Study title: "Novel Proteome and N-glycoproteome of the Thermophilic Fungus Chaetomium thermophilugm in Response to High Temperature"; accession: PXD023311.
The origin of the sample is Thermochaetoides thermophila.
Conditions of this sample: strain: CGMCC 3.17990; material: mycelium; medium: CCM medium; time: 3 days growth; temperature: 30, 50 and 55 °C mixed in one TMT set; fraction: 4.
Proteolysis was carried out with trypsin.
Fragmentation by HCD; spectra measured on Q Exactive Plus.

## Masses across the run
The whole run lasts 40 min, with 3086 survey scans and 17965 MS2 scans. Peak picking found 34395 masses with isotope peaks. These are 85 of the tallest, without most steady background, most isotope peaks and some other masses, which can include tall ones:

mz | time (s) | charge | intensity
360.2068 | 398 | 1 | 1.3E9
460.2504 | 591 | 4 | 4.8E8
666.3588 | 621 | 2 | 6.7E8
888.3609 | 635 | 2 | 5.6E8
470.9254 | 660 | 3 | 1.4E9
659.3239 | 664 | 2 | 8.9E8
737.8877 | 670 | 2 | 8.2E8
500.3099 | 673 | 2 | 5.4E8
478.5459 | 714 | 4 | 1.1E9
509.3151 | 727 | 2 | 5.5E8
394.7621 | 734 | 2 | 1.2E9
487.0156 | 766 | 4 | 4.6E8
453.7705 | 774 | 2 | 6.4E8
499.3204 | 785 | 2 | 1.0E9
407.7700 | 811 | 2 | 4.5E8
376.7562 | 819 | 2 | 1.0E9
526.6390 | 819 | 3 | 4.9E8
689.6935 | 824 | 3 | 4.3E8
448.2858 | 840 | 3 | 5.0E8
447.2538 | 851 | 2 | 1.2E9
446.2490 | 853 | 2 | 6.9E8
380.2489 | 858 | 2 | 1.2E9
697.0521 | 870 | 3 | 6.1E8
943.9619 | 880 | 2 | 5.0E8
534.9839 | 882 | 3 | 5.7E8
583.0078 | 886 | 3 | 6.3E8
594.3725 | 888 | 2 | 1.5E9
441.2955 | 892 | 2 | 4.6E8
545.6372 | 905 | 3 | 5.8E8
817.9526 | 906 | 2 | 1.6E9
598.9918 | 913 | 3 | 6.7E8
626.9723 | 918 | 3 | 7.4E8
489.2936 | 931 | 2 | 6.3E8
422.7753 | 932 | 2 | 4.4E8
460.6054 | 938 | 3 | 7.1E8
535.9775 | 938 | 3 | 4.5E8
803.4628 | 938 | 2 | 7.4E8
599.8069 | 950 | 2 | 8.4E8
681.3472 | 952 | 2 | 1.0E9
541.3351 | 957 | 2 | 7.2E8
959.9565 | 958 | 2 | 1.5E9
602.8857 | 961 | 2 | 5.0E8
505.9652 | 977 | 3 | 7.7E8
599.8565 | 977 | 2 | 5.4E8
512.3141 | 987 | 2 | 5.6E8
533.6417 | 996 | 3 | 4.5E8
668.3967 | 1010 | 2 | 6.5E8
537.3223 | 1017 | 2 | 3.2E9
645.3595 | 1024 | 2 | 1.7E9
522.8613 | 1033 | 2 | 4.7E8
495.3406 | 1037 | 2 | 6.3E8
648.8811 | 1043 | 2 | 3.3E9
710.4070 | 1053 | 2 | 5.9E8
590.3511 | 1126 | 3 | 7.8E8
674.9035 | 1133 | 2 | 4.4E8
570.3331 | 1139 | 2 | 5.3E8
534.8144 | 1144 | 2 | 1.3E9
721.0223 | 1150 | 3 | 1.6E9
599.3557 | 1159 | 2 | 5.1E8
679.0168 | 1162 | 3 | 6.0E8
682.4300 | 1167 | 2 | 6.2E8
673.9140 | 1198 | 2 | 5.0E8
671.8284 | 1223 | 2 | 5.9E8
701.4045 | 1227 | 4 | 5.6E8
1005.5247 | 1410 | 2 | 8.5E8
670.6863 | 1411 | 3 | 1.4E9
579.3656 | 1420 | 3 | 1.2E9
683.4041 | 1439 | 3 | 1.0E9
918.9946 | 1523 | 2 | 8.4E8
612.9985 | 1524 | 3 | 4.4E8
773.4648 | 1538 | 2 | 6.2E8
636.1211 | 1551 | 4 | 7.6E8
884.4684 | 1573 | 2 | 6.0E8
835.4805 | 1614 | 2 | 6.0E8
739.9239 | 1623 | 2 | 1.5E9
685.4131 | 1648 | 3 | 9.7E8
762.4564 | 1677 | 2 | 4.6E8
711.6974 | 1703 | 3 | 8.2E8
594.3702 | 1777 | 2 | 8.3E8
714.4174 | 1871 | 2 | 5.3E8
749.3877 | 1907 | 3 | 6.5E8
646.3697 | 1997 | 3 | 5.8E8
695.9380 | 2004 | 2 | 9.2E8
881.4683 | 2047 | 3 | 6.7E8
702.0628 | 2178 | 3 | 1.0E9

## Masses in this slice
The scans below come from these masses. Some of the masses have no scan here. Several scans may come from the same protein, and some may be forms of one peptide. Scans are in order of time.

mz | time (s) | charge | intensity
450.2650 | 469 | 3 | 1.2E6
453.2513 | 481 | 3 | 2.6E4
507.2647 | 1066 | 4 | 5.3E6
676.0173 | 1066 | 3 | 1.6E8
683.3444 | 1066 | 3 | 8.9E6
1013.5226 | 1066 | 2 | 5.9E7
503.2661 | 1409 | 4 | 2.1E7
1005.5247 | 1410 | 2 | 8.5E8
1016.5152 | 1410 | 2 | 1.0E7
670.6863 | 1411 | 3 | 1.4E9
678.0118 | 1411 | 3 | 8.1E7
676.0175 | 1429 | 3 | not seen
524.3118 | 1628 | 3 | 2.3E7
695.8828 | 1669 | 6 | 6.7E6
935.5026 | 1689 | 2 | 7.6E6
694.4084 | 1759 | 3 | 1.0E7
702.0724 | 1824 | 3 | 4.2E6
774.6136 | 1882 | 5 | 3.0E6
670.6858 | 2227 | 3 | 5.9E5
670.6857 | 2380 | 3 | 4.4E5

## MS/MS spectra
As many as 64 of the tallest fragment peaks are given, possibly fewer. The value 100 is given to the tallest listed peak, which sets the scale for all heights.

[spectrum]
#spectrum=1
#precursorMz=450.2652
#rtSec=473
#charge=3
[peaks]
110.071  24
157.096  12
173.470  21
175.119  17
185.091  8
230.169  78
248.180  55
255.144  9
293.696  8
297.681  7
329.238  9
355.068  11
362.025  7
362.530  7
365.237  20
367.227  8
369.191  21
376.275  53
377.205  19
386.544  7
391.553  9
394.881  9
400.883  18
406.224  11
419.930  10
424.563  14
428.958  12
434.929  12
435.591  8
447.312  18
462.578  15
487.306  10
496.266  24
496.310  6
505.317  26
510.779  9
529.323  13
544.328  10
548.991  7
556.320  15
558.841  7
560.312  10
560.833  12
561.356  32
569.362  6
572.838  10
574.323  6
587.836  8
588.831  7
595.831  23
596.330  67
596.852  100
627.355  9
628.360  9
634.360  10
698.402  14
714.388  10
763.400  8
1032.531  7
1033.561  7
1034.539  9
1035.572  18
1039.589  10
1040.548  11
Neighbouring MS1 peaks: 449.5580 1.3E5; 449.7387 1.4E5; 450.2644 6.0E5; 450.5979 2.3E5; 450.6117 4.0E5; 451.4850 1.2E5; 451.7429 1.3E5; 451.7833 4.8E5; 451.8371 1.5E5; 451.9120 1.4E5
Proposed peptide: (tmt)-VTREEEK(tmt)
Confidence in the match: 90%
Explained peaks: y1 = 376.275, y2 = 505.317, y3 = 634.360, y4 = 763.400, y6++ = 510.779, b1 = 329.238, b3++ = 293.696, y2-H2O = 487.306, b3-NH3 = 569.362, b4-NH3 = 698.402, intact tag = 230.169

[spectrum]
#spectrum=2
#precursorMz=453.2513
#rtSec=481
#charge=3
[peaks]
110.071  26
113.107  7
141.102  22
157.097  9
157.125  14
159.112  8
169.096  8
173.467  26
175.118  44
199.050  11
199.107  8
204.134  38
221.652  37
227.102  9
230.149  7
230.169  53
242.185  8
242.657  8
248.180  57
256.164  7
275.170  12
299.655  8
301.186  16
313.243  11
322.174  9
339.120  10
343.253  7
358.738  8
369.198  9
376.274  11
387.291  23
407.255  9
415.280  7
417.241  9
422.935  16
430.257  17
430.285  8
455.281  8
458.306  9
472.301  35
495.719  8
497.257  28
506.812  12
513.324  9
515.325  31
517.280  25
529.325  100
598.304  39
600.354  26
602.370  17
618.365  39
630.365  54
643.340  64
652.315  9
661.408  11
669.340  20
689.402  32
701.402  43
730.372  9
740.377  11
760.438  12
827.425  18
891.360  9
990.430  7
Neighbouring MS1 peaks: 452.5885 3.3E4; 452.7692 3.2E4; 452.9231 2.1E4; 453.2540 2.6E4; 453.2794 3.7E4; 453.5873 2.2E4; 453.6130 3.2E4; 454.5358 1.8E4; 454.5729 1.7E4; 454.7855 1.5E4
Proposed peptide: (tmt)-ISTSAATGQHR
Confidence in the match: 99%
Explained peaks: y1 = 175.118, y4 = 497.257, y5 = 598.304, y5++ = 299.655, y6 = 669.340, y7 = 740.377, b1 = 343.253, b2 = 430.285, b4 = 618.365, b5 = 689.402, b6 = 760.438, y6-NH3 = 652.315, b3-H2O = 513.324, b4-H2O = 600.354, a5 = 661.408, imm. H = 110.071, intact tag = 230.169

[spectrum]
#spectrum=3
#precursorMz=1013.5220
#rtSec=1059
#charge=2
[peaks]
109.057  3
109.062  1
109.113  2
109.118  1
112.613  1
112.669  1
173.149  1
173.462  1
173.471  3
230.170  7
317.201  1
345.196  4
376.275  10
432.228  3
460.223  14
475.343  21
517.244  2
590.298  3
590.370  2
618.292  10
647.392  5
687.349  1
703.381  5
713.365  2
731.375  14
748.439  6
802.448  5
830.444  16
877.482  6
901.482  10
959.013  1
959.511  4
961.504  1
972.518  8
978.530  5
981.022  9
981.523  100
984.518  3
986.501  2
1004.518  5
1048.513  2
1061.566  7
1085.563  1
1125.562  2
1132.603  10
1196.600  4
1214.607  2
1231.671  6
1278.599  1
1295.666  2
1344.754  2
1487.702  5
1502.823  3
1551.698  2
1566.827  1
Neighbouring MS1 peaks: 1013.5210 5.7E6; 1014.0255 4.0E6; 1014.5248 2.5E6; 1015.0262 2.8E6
Proposed peptide: (tmt)-DDGTIVAM(ox)TETGDVK(tmt)
Confidence in the match: 99%
Explained peaks: y1 = 376.275, y2 = 475.343, y3 = 590.370, y4 = 647.392, y5 = 748.439, y6 = 877.482, y7 = 978.530, y8 = 1125.562, y9 = 1196.600, y10 = 1295.666, y13 = 1566.827, b1 = 345.196, b2 = 460.223, b3 = 517.244, b4 = 618.292, b5 = 731.375, b6 = 830.444, b7 = 901.482, b8 = 1048.513, b10 = 1278.599, b13 = 1551.698, y7-NH3 = 961.504, y8-CH4SO = 1061.566, y9-CH4SO = 1132.603, y10-CH4SO = 1231.671, y11-CH4SO = 1344.754, y13-CH4SO = 1502.823, b5-H2O = 713.365, b8-CH4SO = 984.518, b9-CH4SO = 1085.563, b10-CH4SO = 1214.607, b13-CH4SO = 1487.702, a1 = 317.201, a2 = 432.228, a4 = 590.298, a5 = 703.381, a6 = 802.448, parent-CH4SO++ = 981.523, parent-H2O++ = 1004.518, intact tag = 230.170

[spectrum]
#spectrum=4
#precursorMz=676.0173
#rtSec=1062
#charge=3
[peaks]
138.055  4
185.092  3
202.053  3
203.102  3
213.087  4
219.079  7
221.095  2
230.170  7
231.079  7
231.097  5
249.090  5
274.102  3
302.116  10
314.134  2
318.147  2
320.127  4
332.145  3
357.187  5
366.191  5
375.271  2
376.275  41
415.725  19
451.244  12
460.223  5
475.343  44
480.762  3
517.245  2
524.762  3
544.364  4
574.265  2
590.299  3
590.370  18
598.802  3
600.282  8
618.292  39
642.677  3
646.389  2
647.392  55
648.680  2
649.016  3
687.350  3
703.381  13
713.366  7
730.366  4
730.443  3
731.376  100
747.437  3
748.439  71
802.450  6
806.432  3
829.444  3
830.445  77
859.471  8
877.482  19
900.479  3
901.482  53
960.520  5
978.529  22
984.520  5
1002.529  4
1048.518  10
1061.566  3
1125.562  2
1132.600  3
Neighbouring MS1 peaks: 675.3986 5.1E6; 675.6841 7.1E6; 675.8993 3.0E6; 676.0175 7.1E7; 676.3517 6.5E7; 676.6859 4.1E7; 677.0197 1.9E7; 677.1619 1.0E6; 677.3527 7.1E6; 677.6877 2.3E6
Same neutral mass as scan 3, in a different charge state and at about the same time. Recurring here: scan 3's y1, y2, y3, y4, y5, y6, y7 and y8.
Proposed peptide: (tmt)-DDGTIVAM(ox)TETGDVK(tmt)
Confidence in the match: 99%
Explained peaks: y1 = 376.275, y2 = 475.343, y3 = 590.370, y4 = 647.392, y5 = 748.439, y6 = 877.482, y7 = 978.529, y8 = 1125.562, y9++ = 598.802, b2 = 460.223, b3 = 517.245, b4 = 618.292, b5 = 731.376, b6 = 830.445, b7 = 901.482, b8 = 1048.518, y6-H2O = 859.471, y7-H2O = 960.520, y7-H2O++ = 480.762, y8-CH4SO = 1061.566, y9-CH4SO = 1132.600, b4-H2O = 600.282, b5-H2O = 713.366, b8-CH4SO = 984.520, a4 = 590.299, a5 = 703.381, a6 = 802.450, internal TE-CO = 203.102, internal TE-H2O = 213.087, internal AM(ox) = 219.079, internal M(ox)T-CO = 221.095, internal M(ox)T-H2O = 231.079, internal TE = 231.097, internal M(ox)T = 249.090, internal DGT = 274.102, internal AM(ox)T-H2O = 302.116, internal TET-H2O = 314.134, internal VAM(ox) = 318.147, internal AM(ox)T = 320.127, internal TET = 332.145, intact tag = 230.170

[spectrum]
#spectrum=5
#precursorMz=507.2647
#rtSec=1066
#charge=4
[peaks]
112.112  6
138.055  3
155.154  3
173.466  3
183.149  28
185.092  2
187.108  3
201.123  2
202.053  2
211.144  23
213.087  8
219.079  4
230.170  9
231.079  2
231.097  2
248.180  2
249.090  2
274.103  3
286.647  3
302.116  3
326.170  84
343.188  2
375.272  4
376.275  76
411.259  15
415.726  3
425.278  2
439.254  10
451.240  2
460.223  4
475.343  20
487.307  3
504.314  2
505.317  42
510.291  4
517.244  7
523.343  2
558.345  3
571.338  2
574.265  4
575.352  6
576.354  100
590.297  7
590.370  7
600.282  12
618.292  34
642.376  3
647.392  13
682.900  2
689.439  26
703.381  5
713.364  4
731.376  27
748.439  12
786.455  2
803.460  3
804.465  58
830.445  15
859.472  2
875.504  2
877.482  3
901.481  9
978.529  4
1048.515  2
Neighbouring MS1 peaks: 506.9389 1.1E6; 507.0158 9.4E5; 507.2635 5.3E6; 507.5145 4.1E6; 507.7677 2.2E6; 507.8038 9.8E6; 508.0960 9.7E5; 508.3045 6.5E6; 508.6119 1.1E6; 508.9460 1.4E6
The same neutral mass as scan 3, in a different charge state and at about the same time. Recurring here: scan 3's b8, y1, y2, y3, y4, y5, y6 and y7.
Proposed peptide: (tmt)-DDGTIVAM(ox)TETGDVK(tmt)
Confidence in the match: 99%
Explained peaks: y1 = 376.275, y2 = 475.343, y3 = 590.370, y4 = 647.392, y5 = 748.439, y6 = 877.482, y7 = 978.529, b2 = 460.223, b3 = 517.244, b4 = 618.292, b5 = 731.376, b6 = 830.445, b7 = 901.481, b8 = 1048.515, y6-H2O = 859.472, b4-H2O = 600.282, b5-H2O = 713.364, a4 = 590.297, a5 = 703.381, internal DGT = 274.103, intact tag = 230.170

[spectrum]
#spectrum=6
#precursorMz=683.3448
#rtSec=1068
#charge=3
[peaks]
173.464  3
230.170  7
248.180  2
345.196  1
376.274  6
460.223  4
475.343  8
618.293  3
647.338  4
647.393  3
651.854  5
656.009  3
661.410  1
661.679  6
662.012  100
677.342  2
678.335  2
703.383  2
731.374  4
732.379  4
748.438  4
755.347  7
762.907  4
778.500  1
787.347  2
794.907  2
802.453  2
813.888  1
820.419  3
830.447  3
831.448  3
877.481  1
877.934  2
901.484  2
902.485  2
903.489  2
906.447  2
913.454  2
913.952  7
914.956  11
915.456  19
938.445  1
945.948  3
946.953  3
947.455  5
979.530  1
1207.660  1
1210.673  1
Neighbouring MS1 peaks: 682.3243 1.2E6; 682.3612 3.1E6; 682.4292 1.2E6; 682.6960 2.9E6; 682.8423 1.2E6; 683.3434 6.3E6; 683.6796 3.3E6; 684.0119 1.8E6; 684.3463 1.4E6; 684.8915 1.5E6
Relative to scan 4, the neutral mass is about 21.98 Da heavier. Recurring here: that scan's b4, b5, b6, b7, y1, y2, y4 and y5.
Proposed peptide: (tmt)-DDGTIVAM(ox)TETGDVK(tmt) with a sodium ion in place of a proton (+21.982 Da) (unlocalised)
Confidence in the match: 90%
Explained peaks: y1 = 376.274, y2 = 475.343, y4 = 647.393, y5 = 748.438, y13++ = 794.907, b1 = 345.196, b2 = 460.223, b4 = 618.293, b5 = 731.374, b6 = 830.447, b7 = 901.484, y13-CH4SO++ = 762.907, a5 = 703.383, a6 = 802.453, parent-CH4SO+++ = 662.012, parent-H2O+++ = 677.342, intact tag = 230.170, b6 isotope = 831.448

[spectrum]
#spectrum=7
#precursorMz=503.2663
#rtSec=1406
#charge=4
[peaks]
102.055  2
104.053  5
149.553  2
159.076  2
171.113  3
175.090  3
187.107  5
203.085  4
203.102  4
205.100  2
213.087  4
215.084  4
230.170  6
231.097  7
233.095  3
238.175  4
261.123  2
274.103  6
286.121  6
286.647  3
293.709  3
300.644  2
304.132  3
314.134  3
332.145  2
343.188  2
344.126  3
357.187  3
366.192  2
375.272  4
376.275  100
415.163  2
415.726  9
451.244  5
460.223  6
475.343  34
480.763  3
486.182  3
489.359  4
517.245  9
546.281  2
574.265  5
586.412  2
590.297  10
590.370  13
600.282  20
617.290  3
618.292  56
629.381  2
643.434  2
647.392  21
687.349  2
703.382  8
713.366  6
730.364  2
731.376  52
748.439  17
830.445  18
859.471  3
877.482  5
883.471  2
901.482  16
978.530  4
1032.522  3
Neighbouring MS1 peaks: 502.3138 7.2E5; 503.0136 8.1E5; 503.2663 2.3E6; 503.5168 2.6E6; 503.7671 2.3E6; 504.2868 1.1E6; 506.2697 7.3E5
Against scan 3, the neutral mass is about 15.99 Da lighter. Recurring here: that scan's b7, y1, y2, y3, y4, y5, y6 and y7. Moved by the same mass: that scan's b8 to 1032.522.
Proposed peptide: (tmt)-DDGTIVAMTETGDVK(tmt)
Confidence in the match: 99%
Explained peaks: y1 = 376.275, y2 = 475.343, y2++ = 238.175, y3 = 590.370, y4 = 647.392, y5 = 748.439, y6 = 877.482, y7 = 978.530, b2 = 460.223, b3 = 517.245, b4 = 618.292, b5 = 731.376, b6 = 830.445, b7 = 901.482, b8 = 1032.522, y4-H2O = 629.381, y6-H2O = 859.471, y7-H2O++ = 480.763, y8-H2O++ = 546.281, b4-H2O = 600.282, b5-H2O = 713.366, b7-H2O = 883.471, a4 = 590.297, a5 = 703.382, internal GT = 159.076, internal VA = 171.113, internal AM-CO = 175.090, internal AM = 203.085, internal TE-CO = 203.102, internal MT-CO = 205.100, internal TE-H2O = 213.087, internal MT-H2O = 215.084, internal TE = 231.097, internal MT = 233.095, internal DGT = 274.103, internal AMT-H2O = 286.121, internal AMT = 304.132, internal TET-H2O = 314.134, internal TET = 332.145, imm. E = 102.055, imm. M = 104.053, intact tag = 230.170

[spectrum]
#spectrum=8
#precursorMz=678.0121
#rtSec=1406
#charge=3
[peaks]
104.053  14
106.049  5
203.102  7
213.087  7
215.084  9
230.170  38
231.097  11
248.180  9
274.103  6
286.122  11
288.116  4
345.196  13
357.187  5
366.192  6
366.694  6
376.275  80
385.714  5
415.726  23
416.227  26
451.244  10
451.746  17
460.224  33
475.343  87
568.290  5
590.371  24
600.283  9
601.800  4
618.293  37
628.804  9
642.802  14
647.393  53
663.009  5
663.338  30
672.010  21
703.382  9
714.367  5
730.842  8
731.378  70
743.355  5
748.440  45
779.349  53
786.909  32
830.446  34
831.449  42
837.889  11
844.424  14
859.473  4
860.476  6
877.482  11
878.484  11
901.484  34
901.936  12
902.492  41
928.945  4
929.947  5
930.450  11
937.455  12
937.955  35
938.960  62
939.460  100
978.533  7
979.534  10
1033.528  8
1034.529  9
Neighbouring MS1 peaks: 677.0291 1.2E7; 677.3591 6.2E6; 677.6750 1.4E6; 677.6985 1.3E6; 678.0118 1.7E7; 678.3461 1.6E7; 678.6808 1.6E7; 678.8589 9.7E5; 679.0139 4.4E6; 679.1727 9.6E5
Proposed peptide: not identified

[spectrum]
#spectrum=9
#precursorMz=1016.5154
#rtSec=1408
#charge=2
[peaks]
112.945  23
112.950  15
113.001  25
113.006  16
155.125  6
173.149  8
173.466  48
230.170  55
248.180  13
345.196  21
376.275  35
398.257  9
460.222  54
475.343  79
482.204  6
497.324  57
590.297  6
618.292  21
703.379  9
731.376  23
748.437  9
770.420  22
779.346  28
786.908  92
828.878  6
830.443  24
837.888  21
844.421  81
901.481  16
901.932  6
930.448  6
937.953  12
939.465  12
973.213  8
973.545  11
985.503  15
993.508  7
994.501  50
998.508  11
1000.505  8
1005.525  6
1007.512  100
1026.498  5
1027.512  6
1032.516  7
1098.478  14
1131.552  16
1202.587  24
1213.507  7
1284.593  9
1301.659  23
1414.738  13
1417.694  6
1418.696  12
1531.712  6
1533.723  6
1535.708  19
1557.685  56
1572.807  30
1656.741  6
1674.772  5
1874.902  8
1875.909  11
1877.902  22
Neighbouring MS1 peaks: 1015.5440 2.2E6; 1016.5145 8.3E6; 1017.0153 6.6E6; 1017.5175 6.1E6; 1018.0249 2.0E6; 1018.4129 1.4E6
Relative to scan 6, the neutral mass is about 16.00 Da lighter. Shared peaks include that scan's b1, b2, b4, b5, b6, b7, y1 and y2. Shifted by that mass, divided by the ion's charge: that scan's y13++ to 786.908.
Proposed peptide: (tmt)-DDGTIVAMTETGDVK(tmt) and a sodium ion in place of a proton (+21.982 Da), position not fixed by the fragments
Confidence in the match: 90%
Explained peaks: y1 = 376.275, y2 = 475.343, y5 = 770.420, y7 = 1000.505, y8 = 1131.552, y9 = 1202.587, y10 = 1301.659, y11 = 1414.738, y13 = 1572.807, y13++ = 786.908, y14++ = 844.421, b1 = 345.196, b2 = 460.222, b4 = 618.292, b5 = 731.376, b6 = 830.443, b7 = 901.481, b8 = 1032.516, b13 = 1557.685, b14 = 1656.741, a4 = 590.297, a5 = 703.379, parent-H2O++ = 1007.512, intact tag = 230.170

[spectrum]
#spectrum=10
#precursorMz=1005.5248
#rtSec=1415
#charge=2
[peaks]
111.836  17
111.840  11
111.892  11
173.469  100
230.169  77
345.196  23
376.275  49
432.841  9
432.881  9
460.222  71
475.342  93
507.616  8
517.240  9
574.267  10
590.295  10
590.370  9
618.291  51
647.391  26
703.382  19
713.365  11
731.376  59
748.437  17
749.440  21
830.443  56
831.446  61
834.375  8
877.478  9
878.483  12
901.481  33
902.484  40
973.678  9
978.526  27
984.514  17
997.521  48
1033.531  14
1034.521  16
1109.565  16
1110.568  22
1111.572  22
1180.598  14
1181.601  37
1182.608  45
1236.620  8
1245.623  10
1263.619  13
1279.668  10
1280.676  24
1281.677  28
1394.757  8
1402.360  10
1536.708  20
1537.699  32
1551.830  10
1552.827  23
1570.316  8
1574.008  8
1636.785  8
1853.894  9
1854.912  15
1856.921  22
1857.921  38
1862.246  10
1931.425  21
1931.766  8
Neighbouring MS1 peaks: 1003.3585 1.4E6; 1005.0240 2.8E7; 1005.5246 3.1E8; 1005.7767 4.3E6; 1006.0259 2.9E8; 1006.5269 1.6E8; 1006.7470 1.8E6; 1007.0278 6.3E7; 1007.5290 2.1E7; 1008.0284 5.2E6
The same neutral mass as scan 7, at another charge and at about the same time. The peaks in common include that scan's b7, y1, y2, y3, y4, y5, y6 and y7.
Proposed peptide: (tmt)-DDGTIVAMTETGDVK(tmt)
Confidence in the match: 99%
Explained peaks: y1 = 376.275, y2 = 475.342, y3 = 590.370, y4 = 647.391, y5 = 748.437, y6 = 877.478, y7 = 978.526, y8 = 1109.565, y9 = 1180.598, y10 = 1279.668, b1 = 345.196, b2 = 460.222, b3 = 517.240, b4 = 618.291, b5 = 731.376, b6 = 830.443, b7 = 901.481, b5-H2O = 713.365, a4 = 590.295, a5 = 703.382, intact tag = 230.169, y8 isotope = 1110.568, y8 2nd isotope = 1111.572

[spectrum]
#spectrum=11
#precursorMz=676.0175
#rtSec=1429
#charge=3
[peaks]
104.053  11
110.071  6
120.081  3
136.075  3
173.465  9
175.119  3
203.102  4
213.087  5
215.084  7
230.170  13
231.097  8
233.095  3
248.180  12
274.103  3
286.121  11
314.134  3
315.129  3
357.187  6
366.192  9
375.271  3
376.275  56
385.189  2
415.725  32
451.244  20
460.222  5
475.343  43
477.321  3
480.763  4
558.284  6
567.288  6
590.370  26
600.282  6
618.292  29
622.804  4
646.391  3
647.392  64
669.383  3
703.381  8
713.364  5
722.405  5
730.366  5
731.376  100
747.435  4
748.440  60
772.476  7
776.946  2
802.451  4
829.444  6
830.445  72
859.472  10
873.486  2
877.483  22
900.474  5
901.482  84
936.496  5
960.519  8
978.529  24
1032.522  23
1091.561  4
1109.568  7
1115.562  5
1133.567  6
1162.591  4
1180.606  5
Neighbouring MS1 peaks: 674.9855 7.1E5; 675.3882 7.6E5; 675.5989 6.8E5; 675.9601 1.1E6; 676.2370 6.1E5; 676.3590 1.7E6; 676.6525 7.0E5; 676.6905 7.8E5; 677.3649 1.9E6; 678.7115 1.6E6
Same precursor as scan 4, but 6 min later. Recurring here: that scan's b7, y1, y2, y3, y4, y5, y6 and y7.
Proposed peptide: (tmt)-DDGTIVAM(ox)TETGDVK(tmt)
Confidence in the match: 99%
Explained peaks: y1 = 376.275, y2 = 475.343, y3 = 590.370, y4 = 647.392, y5 = 748.440, y6 = 877.483, y7 = 978.529, b2 = 460.222, b4 = 618.292, b5 = 731.376, b6 = 830.445, b7 = 901.482, y6-H2O = 859.472, y7-H2O = 960.519, y7-H2O++ = 480.763, b4-H2O = 600.282, b5-H2O = 713.364, a5 = 703.381, a6 = 802.451, a7 = 873.486, internal TE-CO = 203.102, internal TE-H2O = 213.087, internal TE = 231.097, internal DGT = 274.103, imm. M = 104.053, intact tag = 230.170

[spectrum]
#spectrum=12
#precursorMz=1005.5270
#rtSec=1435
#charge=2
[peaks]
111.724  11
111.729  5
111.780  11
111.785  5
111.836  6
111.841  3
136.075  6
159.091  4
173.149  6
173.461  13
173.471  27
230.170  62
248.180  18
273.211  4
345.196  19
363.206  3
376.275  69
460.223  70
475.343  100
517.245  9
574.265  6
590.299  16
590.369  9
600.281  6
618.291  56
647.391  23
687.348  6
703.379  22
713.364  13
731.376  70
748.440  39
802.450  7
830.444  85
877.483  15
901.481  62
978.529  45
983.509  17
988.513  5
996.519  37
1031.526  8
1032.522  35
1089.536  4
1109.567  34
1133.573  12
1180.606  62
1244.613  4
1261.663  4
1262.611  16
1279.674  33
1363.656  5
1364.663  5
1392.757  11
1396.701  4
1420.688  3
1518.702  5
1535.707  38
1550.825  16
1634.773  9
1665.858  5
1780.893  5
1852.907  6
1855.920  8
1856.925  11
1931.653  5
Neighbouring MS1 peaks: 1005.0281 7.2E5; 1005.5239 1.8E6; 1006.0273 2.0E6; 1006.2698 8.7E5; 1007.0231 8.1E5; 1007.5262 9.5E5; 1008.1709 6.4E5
Same neutral mass as scan 7, in a different charge state and at about the same time. Shared peaks include scan 7's b8, y1, y2, y3, y4, y5, y6 and y7.
Proposed peptide: (tmt)-DDGTIVAMTETGDVK(tmt)
Confidence in the match: 99%
Explained peaks: y1 = 376.275, y2 = 475.343, y3 = 590.369, y4 = 647.391, y5 = 748.440, y6 = 877.483, y7 = 978.529, y8 = 1109.567, y9 = 1180.606, y10 = 1279.674, y11 = 1392.757, y13 = 1550.825, y14 = 1665.858, b1 = 345.196, b2 = 460.223, b3 = 517.245, b4 = 618.291, b5 = 731.376, b6 = 830.444, b7 = 901.481, b8 = 1032.522, b9 = 1133.573, b10 = 1262.611, b11 = 1363.656, b12 = 1420.688, b13 = 1535.707, b14 = 1634.773, y10-H2O = 1261.663, b4-H2O = 600.281, b5-H2O = 713.364, a4 = 590.299, a5 = 703.379, a6 = 802.450, parent-H2O++ = 996.519, intact tag = 230.170, b11 isotope = 1364.663

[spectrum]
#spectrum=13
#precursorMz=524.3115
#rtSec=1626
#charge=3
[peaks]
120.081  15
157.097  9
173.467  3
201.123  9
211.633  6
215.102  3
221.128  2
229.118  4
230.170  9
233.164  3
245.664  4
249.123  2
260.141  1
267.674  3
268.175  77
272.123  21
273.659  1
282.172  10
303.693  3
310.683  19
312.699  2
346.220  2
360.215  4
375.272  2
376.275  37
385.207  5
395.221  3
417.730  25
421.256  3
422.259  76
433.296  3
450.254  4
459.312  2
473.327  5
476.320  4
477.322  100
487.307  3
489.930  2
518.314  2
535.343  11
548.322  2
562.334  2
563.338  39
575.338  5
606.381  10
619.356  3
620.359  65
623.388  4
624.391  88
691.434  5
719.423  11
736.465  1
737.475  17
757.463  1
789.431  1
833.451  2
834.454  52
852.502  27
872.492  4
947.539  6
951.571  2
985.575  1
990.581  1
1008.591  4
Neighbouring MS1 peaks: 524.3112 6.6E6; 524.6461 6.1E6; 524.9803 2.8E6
Proposed peptide: unknown

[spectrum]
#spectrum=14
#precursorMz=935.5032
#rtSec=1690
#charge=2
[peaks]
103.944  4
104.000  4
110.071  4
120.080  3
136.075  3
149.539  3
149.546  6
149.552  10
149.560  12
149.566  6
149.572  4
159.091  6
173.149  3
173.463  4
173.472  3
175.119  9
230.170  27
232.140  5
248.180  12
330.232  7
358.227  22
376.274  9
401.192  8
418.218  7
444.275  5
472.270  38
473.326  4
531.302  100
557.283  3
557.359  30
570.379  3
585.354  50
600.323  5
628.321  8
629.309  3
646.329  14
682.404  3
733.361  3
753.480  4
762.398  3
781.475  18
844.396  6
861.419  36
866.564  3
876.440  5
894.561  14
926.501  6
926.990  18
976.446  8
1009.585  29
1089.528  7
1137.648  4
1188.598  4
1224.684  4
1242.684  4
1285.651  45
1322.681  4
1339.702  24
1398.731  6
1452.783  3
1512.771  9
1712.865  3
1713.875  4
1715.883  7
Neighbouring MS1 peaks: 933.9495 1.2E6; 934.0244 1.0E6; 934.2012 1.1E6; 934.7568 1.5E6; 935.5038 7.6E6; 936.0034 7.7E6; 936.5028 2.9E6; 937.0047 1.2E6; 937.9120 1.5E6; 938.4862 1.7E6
Proposed peptide: (tmt)-QNLPVIDQSN(deam)LWGR
Confidence in the match: 99%
Explained peaks: y1 = 175.119, y2 = 232.140, y3 = 418.218, y4 = 531.302, y5 = 646.329, y6 = 733.361, y7 = 861.419, y8 = 976.446, y9 = 1089.528, y10 = 1188.598, y11 = 1285.651, y12 = 1398.731, y13 = 1512.771, b1 = 358.227, b2 = 472.270, b3 = 585.354, b4 = 682.404, b5 = 781.475, b6 = 894.561, b7 = 1009.585, b8 = 1137.648, b9 = 1224.684, b10 = 1339.702, b11 = 1452.783, y3-NH3 = 401.192, y7-NH3 = 844.396, b10-NH3 = 1322.681, a1 = 330.232, a2 = 444.275, a3 = 557.359, a5 = 753.480, a6 = 866.564, parent-H2O++ = 926.501, parent-NH3++ = 926.990, imm. W = 159.091, intact tag = 230.170

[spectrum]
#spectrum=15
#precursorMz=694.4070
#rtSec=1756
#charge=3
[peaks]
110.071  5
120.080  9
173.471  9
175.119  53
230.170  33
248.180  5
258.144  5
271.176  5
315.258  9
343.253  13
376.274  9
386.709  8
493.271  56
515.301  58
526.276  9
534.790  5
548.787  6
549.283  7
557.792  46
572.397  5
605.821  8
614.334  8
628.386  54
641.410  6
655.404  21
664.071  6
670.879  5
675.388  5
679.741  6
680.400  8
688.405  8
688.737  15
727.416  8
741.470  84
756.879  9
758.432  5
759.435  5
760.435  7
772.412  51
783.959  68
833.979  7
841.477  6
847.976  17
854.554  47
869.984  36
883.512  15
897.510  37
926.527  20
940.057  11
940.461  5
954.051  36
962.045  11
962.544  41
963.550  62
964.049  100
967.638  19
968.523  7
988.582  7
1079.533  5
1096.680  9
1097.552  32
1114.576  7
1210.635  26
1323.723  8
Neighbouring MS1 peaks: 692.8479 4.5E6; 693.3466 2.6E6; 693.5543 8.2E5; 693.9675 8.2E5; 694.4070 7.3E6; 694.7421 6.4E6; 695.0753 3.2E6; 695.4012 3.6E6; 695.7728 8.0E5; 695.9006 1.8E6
Proposed peptide: (tmt)-LGDILILQ(deam)GRPC(cam)QVIR
Confidence in the match: 99%
Explained peaks: y1 = 175.119, y6 = 772.412, y6++ = 386.709, y8++ = 493.271, y9 = 1114.576, y9++ = 557.792, y10++ = 614.334, y11++ = 670.879, y12++ = 727.416, y14++ = 841.477, y15++ = 869.984, b1 = 343.253, b3 = 515.301, b4 = 628.386, b5 = 741.470, b6 = 854.554, b7 = 967.638, b8 = 1096.680, b10++ = 655.404, b13++ = 847.976, b14++ = 897.510, b15++ = 954.051, y2-NH3 = 271.176, y9-NH3 = 1097.552, y9-NH3++ = 549.283, y10-NH3 = 1210.635, y10-NH3++ = 605.821, y11-NH3 = 1323.723, a1 = 315.258, parent-H2O+++ = 688.405, parent-NH3+++ = 688.737, intact tag = 230.170

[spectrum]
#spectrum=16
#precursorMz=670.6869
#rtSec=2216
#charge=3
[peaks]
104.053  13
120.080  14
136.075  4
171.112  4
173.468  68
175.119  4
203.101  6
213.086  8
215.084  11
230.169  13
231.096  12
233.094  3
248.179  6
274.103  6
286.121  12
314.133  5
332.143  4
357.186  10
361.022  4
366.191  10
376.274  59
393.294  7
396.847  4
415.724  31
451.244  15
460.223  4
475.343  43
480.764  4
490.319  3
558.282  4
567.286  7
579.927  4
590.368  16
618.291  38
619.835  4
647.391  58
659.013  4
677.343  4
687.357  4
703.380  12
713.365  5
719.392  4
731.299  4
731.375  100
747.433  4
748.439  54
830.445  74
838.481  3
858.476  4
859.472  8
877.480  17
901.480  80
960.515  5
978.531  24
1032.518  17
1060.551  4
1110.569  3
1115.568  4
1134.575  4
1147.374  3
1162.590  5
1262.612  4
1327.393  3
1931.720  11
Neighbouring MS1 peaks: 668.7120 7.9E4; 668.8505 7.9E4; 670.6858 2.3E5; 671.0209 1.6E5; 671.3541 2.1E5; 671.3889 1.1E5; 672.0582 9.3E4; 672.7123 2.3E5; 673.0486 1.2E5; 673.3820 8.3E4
The same neutral mass as scan 12, in a different charge state, but 13 min later. Recurring here: scan 12's b10, y1, y2, y3, y4, y5, y6 and y7.
Proposed peptide: (tmt)-DDGTIVAMTETGDVK(tmt)
Confidence in the match: 99%
Explained peaks: y1 = 376.274, y2 = 475.343, y3 = 590.368, y4 = 647.391, y5 = 748.439, y6 = 877.480, y7 = 978.531, b2 = 460.223, b4 = 618.291, b5 = 731.375, b6 = 830.445, b7 = 901.480, b8 = 1032.518, b10 = 1262.612, y6-H2O = 859.472, y7-H2O = 960.515, y7-H2O++ = 480.764, y9-H2O = 1162.590, b5-H2O = 713.365, a5 = 703.380, internal VA = 171.112, internal TE-CO = 203.101, internal TE-H2O = 213.086, internal MT-H2O = 215.084, internal TE = 231.096, internal MT = 233.094, internal DGT = 274.103, internal TET-H2O = 314.133, internal TET = 332.143, imm. M = 104.053, intact tag = 230.169

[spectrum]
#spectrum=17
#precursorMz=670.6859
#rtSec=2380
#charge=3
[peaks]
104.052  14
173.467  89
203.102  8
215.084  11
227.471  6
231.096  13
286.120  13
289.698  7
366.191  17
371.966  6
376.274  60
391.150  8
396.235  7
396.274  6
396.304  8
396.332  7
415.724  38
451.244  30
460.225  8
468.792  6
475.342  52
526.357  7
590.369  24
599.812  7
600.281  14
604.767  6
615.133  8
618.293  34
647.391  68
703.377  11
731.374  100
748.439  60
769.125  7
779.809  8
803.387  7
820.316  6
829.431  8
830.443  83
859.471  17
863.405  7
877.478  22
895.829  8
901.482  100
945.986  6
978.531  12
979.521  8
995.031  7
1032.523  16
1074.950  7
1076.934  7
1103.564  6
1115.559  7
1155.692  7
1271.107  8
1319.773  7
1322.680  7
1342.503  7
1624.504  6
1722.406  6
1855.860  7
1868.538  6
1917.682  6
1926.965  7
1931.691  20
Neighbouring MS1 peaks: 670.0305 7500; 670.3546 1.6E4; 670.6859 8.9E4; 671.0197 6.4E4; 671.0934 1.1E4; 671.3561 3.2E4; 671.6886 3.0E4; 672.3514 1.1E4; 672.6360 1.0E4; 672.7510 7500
The same neutral mass as scan 7, at another charge, but 16 min later. The peaks in common include scan 7's b8, y1, y2, y3, y4, y5, y6 and y7.
Proposed peptide: (tmt)-DDGTIVAMTETGDVK(tmt)
Confidence in the match: 99%
Explained peaks: y1 = 376.274, y2 = 475.342, y3 = 590.369, y4 = 647.391, y5 = 748.439, y6 = 877.478, y7 = 978.531, b2 = 460.225, b4 = 618.293, b5 = 731.374, b6 = 830.443, b7 = 901.482, b8 = 1032.523, y6-H2O = 859.471, b4-H2O = 600.281, b9-H2O = 1115.559, a5 = 703.377, internal TE-CO = 203.102, internal TE = 231.096, imm. M = 104.052

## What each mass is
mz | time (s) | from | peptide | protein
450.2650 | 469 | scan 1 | (tmt)-VTREEEK(tmt) | Putative woronin body protein (G0S1L2)
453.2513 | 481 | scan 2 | (tmt)-ISTSAATGQHR | Putative woronin body protein (G0S1L2)
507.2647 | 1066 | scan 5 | (tmt)-DDGTIVAM(ox)TETGDVK(tmt) | Putative woronin body protein (G0S1L2)
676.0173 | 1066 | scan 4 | (tmt)-DDGTIVAM(ox)TETGDVK(tmt) | Putative woronin body protein (G0S1L2)
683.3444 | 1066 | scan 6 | (tmt)-DDGTIVAM(ox)TETGDVK(tmt) plus a sodium ion in place of a proton (+21.982 Da), site not determined | Putative woronin body protein (G0S1L2)
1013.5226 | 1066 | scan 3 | (tmt)-DDGTIVAM(ox)TETGDVK(tmt) | Putative woronin body protein (G0S1L2)
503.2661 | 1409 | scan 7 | (tmt)-DDGTIVAMTETGDVK(tmt) | Putative woronin body protein (G0S1L2)
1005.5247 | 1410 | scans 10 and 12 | (tmt)-DDGTIVAMTETGDVK(tmt) | Putative woronin body protein (G0S1L2)
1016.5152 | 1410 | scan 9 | (tmt)-DDGTIVAMTETGDVK(tmt) + a sodium ion in place of a proton (+21.982 Da) (site open) | Putative woronin body protein (G0S1L2)
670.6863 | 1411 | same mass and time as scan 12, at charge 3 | (tmt)-DDGTIVAMTETGDVK(tmt) | Putative woronin body protein (G0S1L2)
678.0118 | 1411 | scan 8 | not assigned | -
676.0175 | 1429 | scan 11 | (tmt)-DDGTIVAM(ox)TETGDVK(tmt) | Putative woronin body protein (G0S1L2)
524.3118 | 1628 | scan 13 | not assigned | -
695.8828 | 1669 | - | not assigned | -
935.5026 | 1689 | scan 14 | (tmt)-QNLPVIDQSN(deam)LWGR | Putative woronin body protein (G0S1L2)
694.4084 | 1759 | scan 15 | (tmt)-LGDILILQ(deam)GRPC(cam)QVIR | Putative woronin body protein (G0S1L2)
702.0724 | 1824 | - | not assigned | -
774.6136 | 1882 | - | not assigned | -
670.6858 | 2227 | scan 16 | (tmt)-DDGTIVAMTETGDVK(tmt) | Putative woronin body protein (G0S1L2)
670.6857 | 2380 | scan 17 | (tmt)-DDGTIVAMTETGDVK(tmt) | Putative woronin body protein (G0S1L2)

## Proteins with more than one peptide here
- Scans 1, 2, 3, 4, 5, 6, 7, 9, 10, 11, 12, 14, 15, 16 and 17: 5 peptides of Putative woronin body protein (CTHT_0014000, G0S1L2, Chaetomium thermophilum). These scans cover residues 145-151, 392-418 and 463-491 of its 527 residues.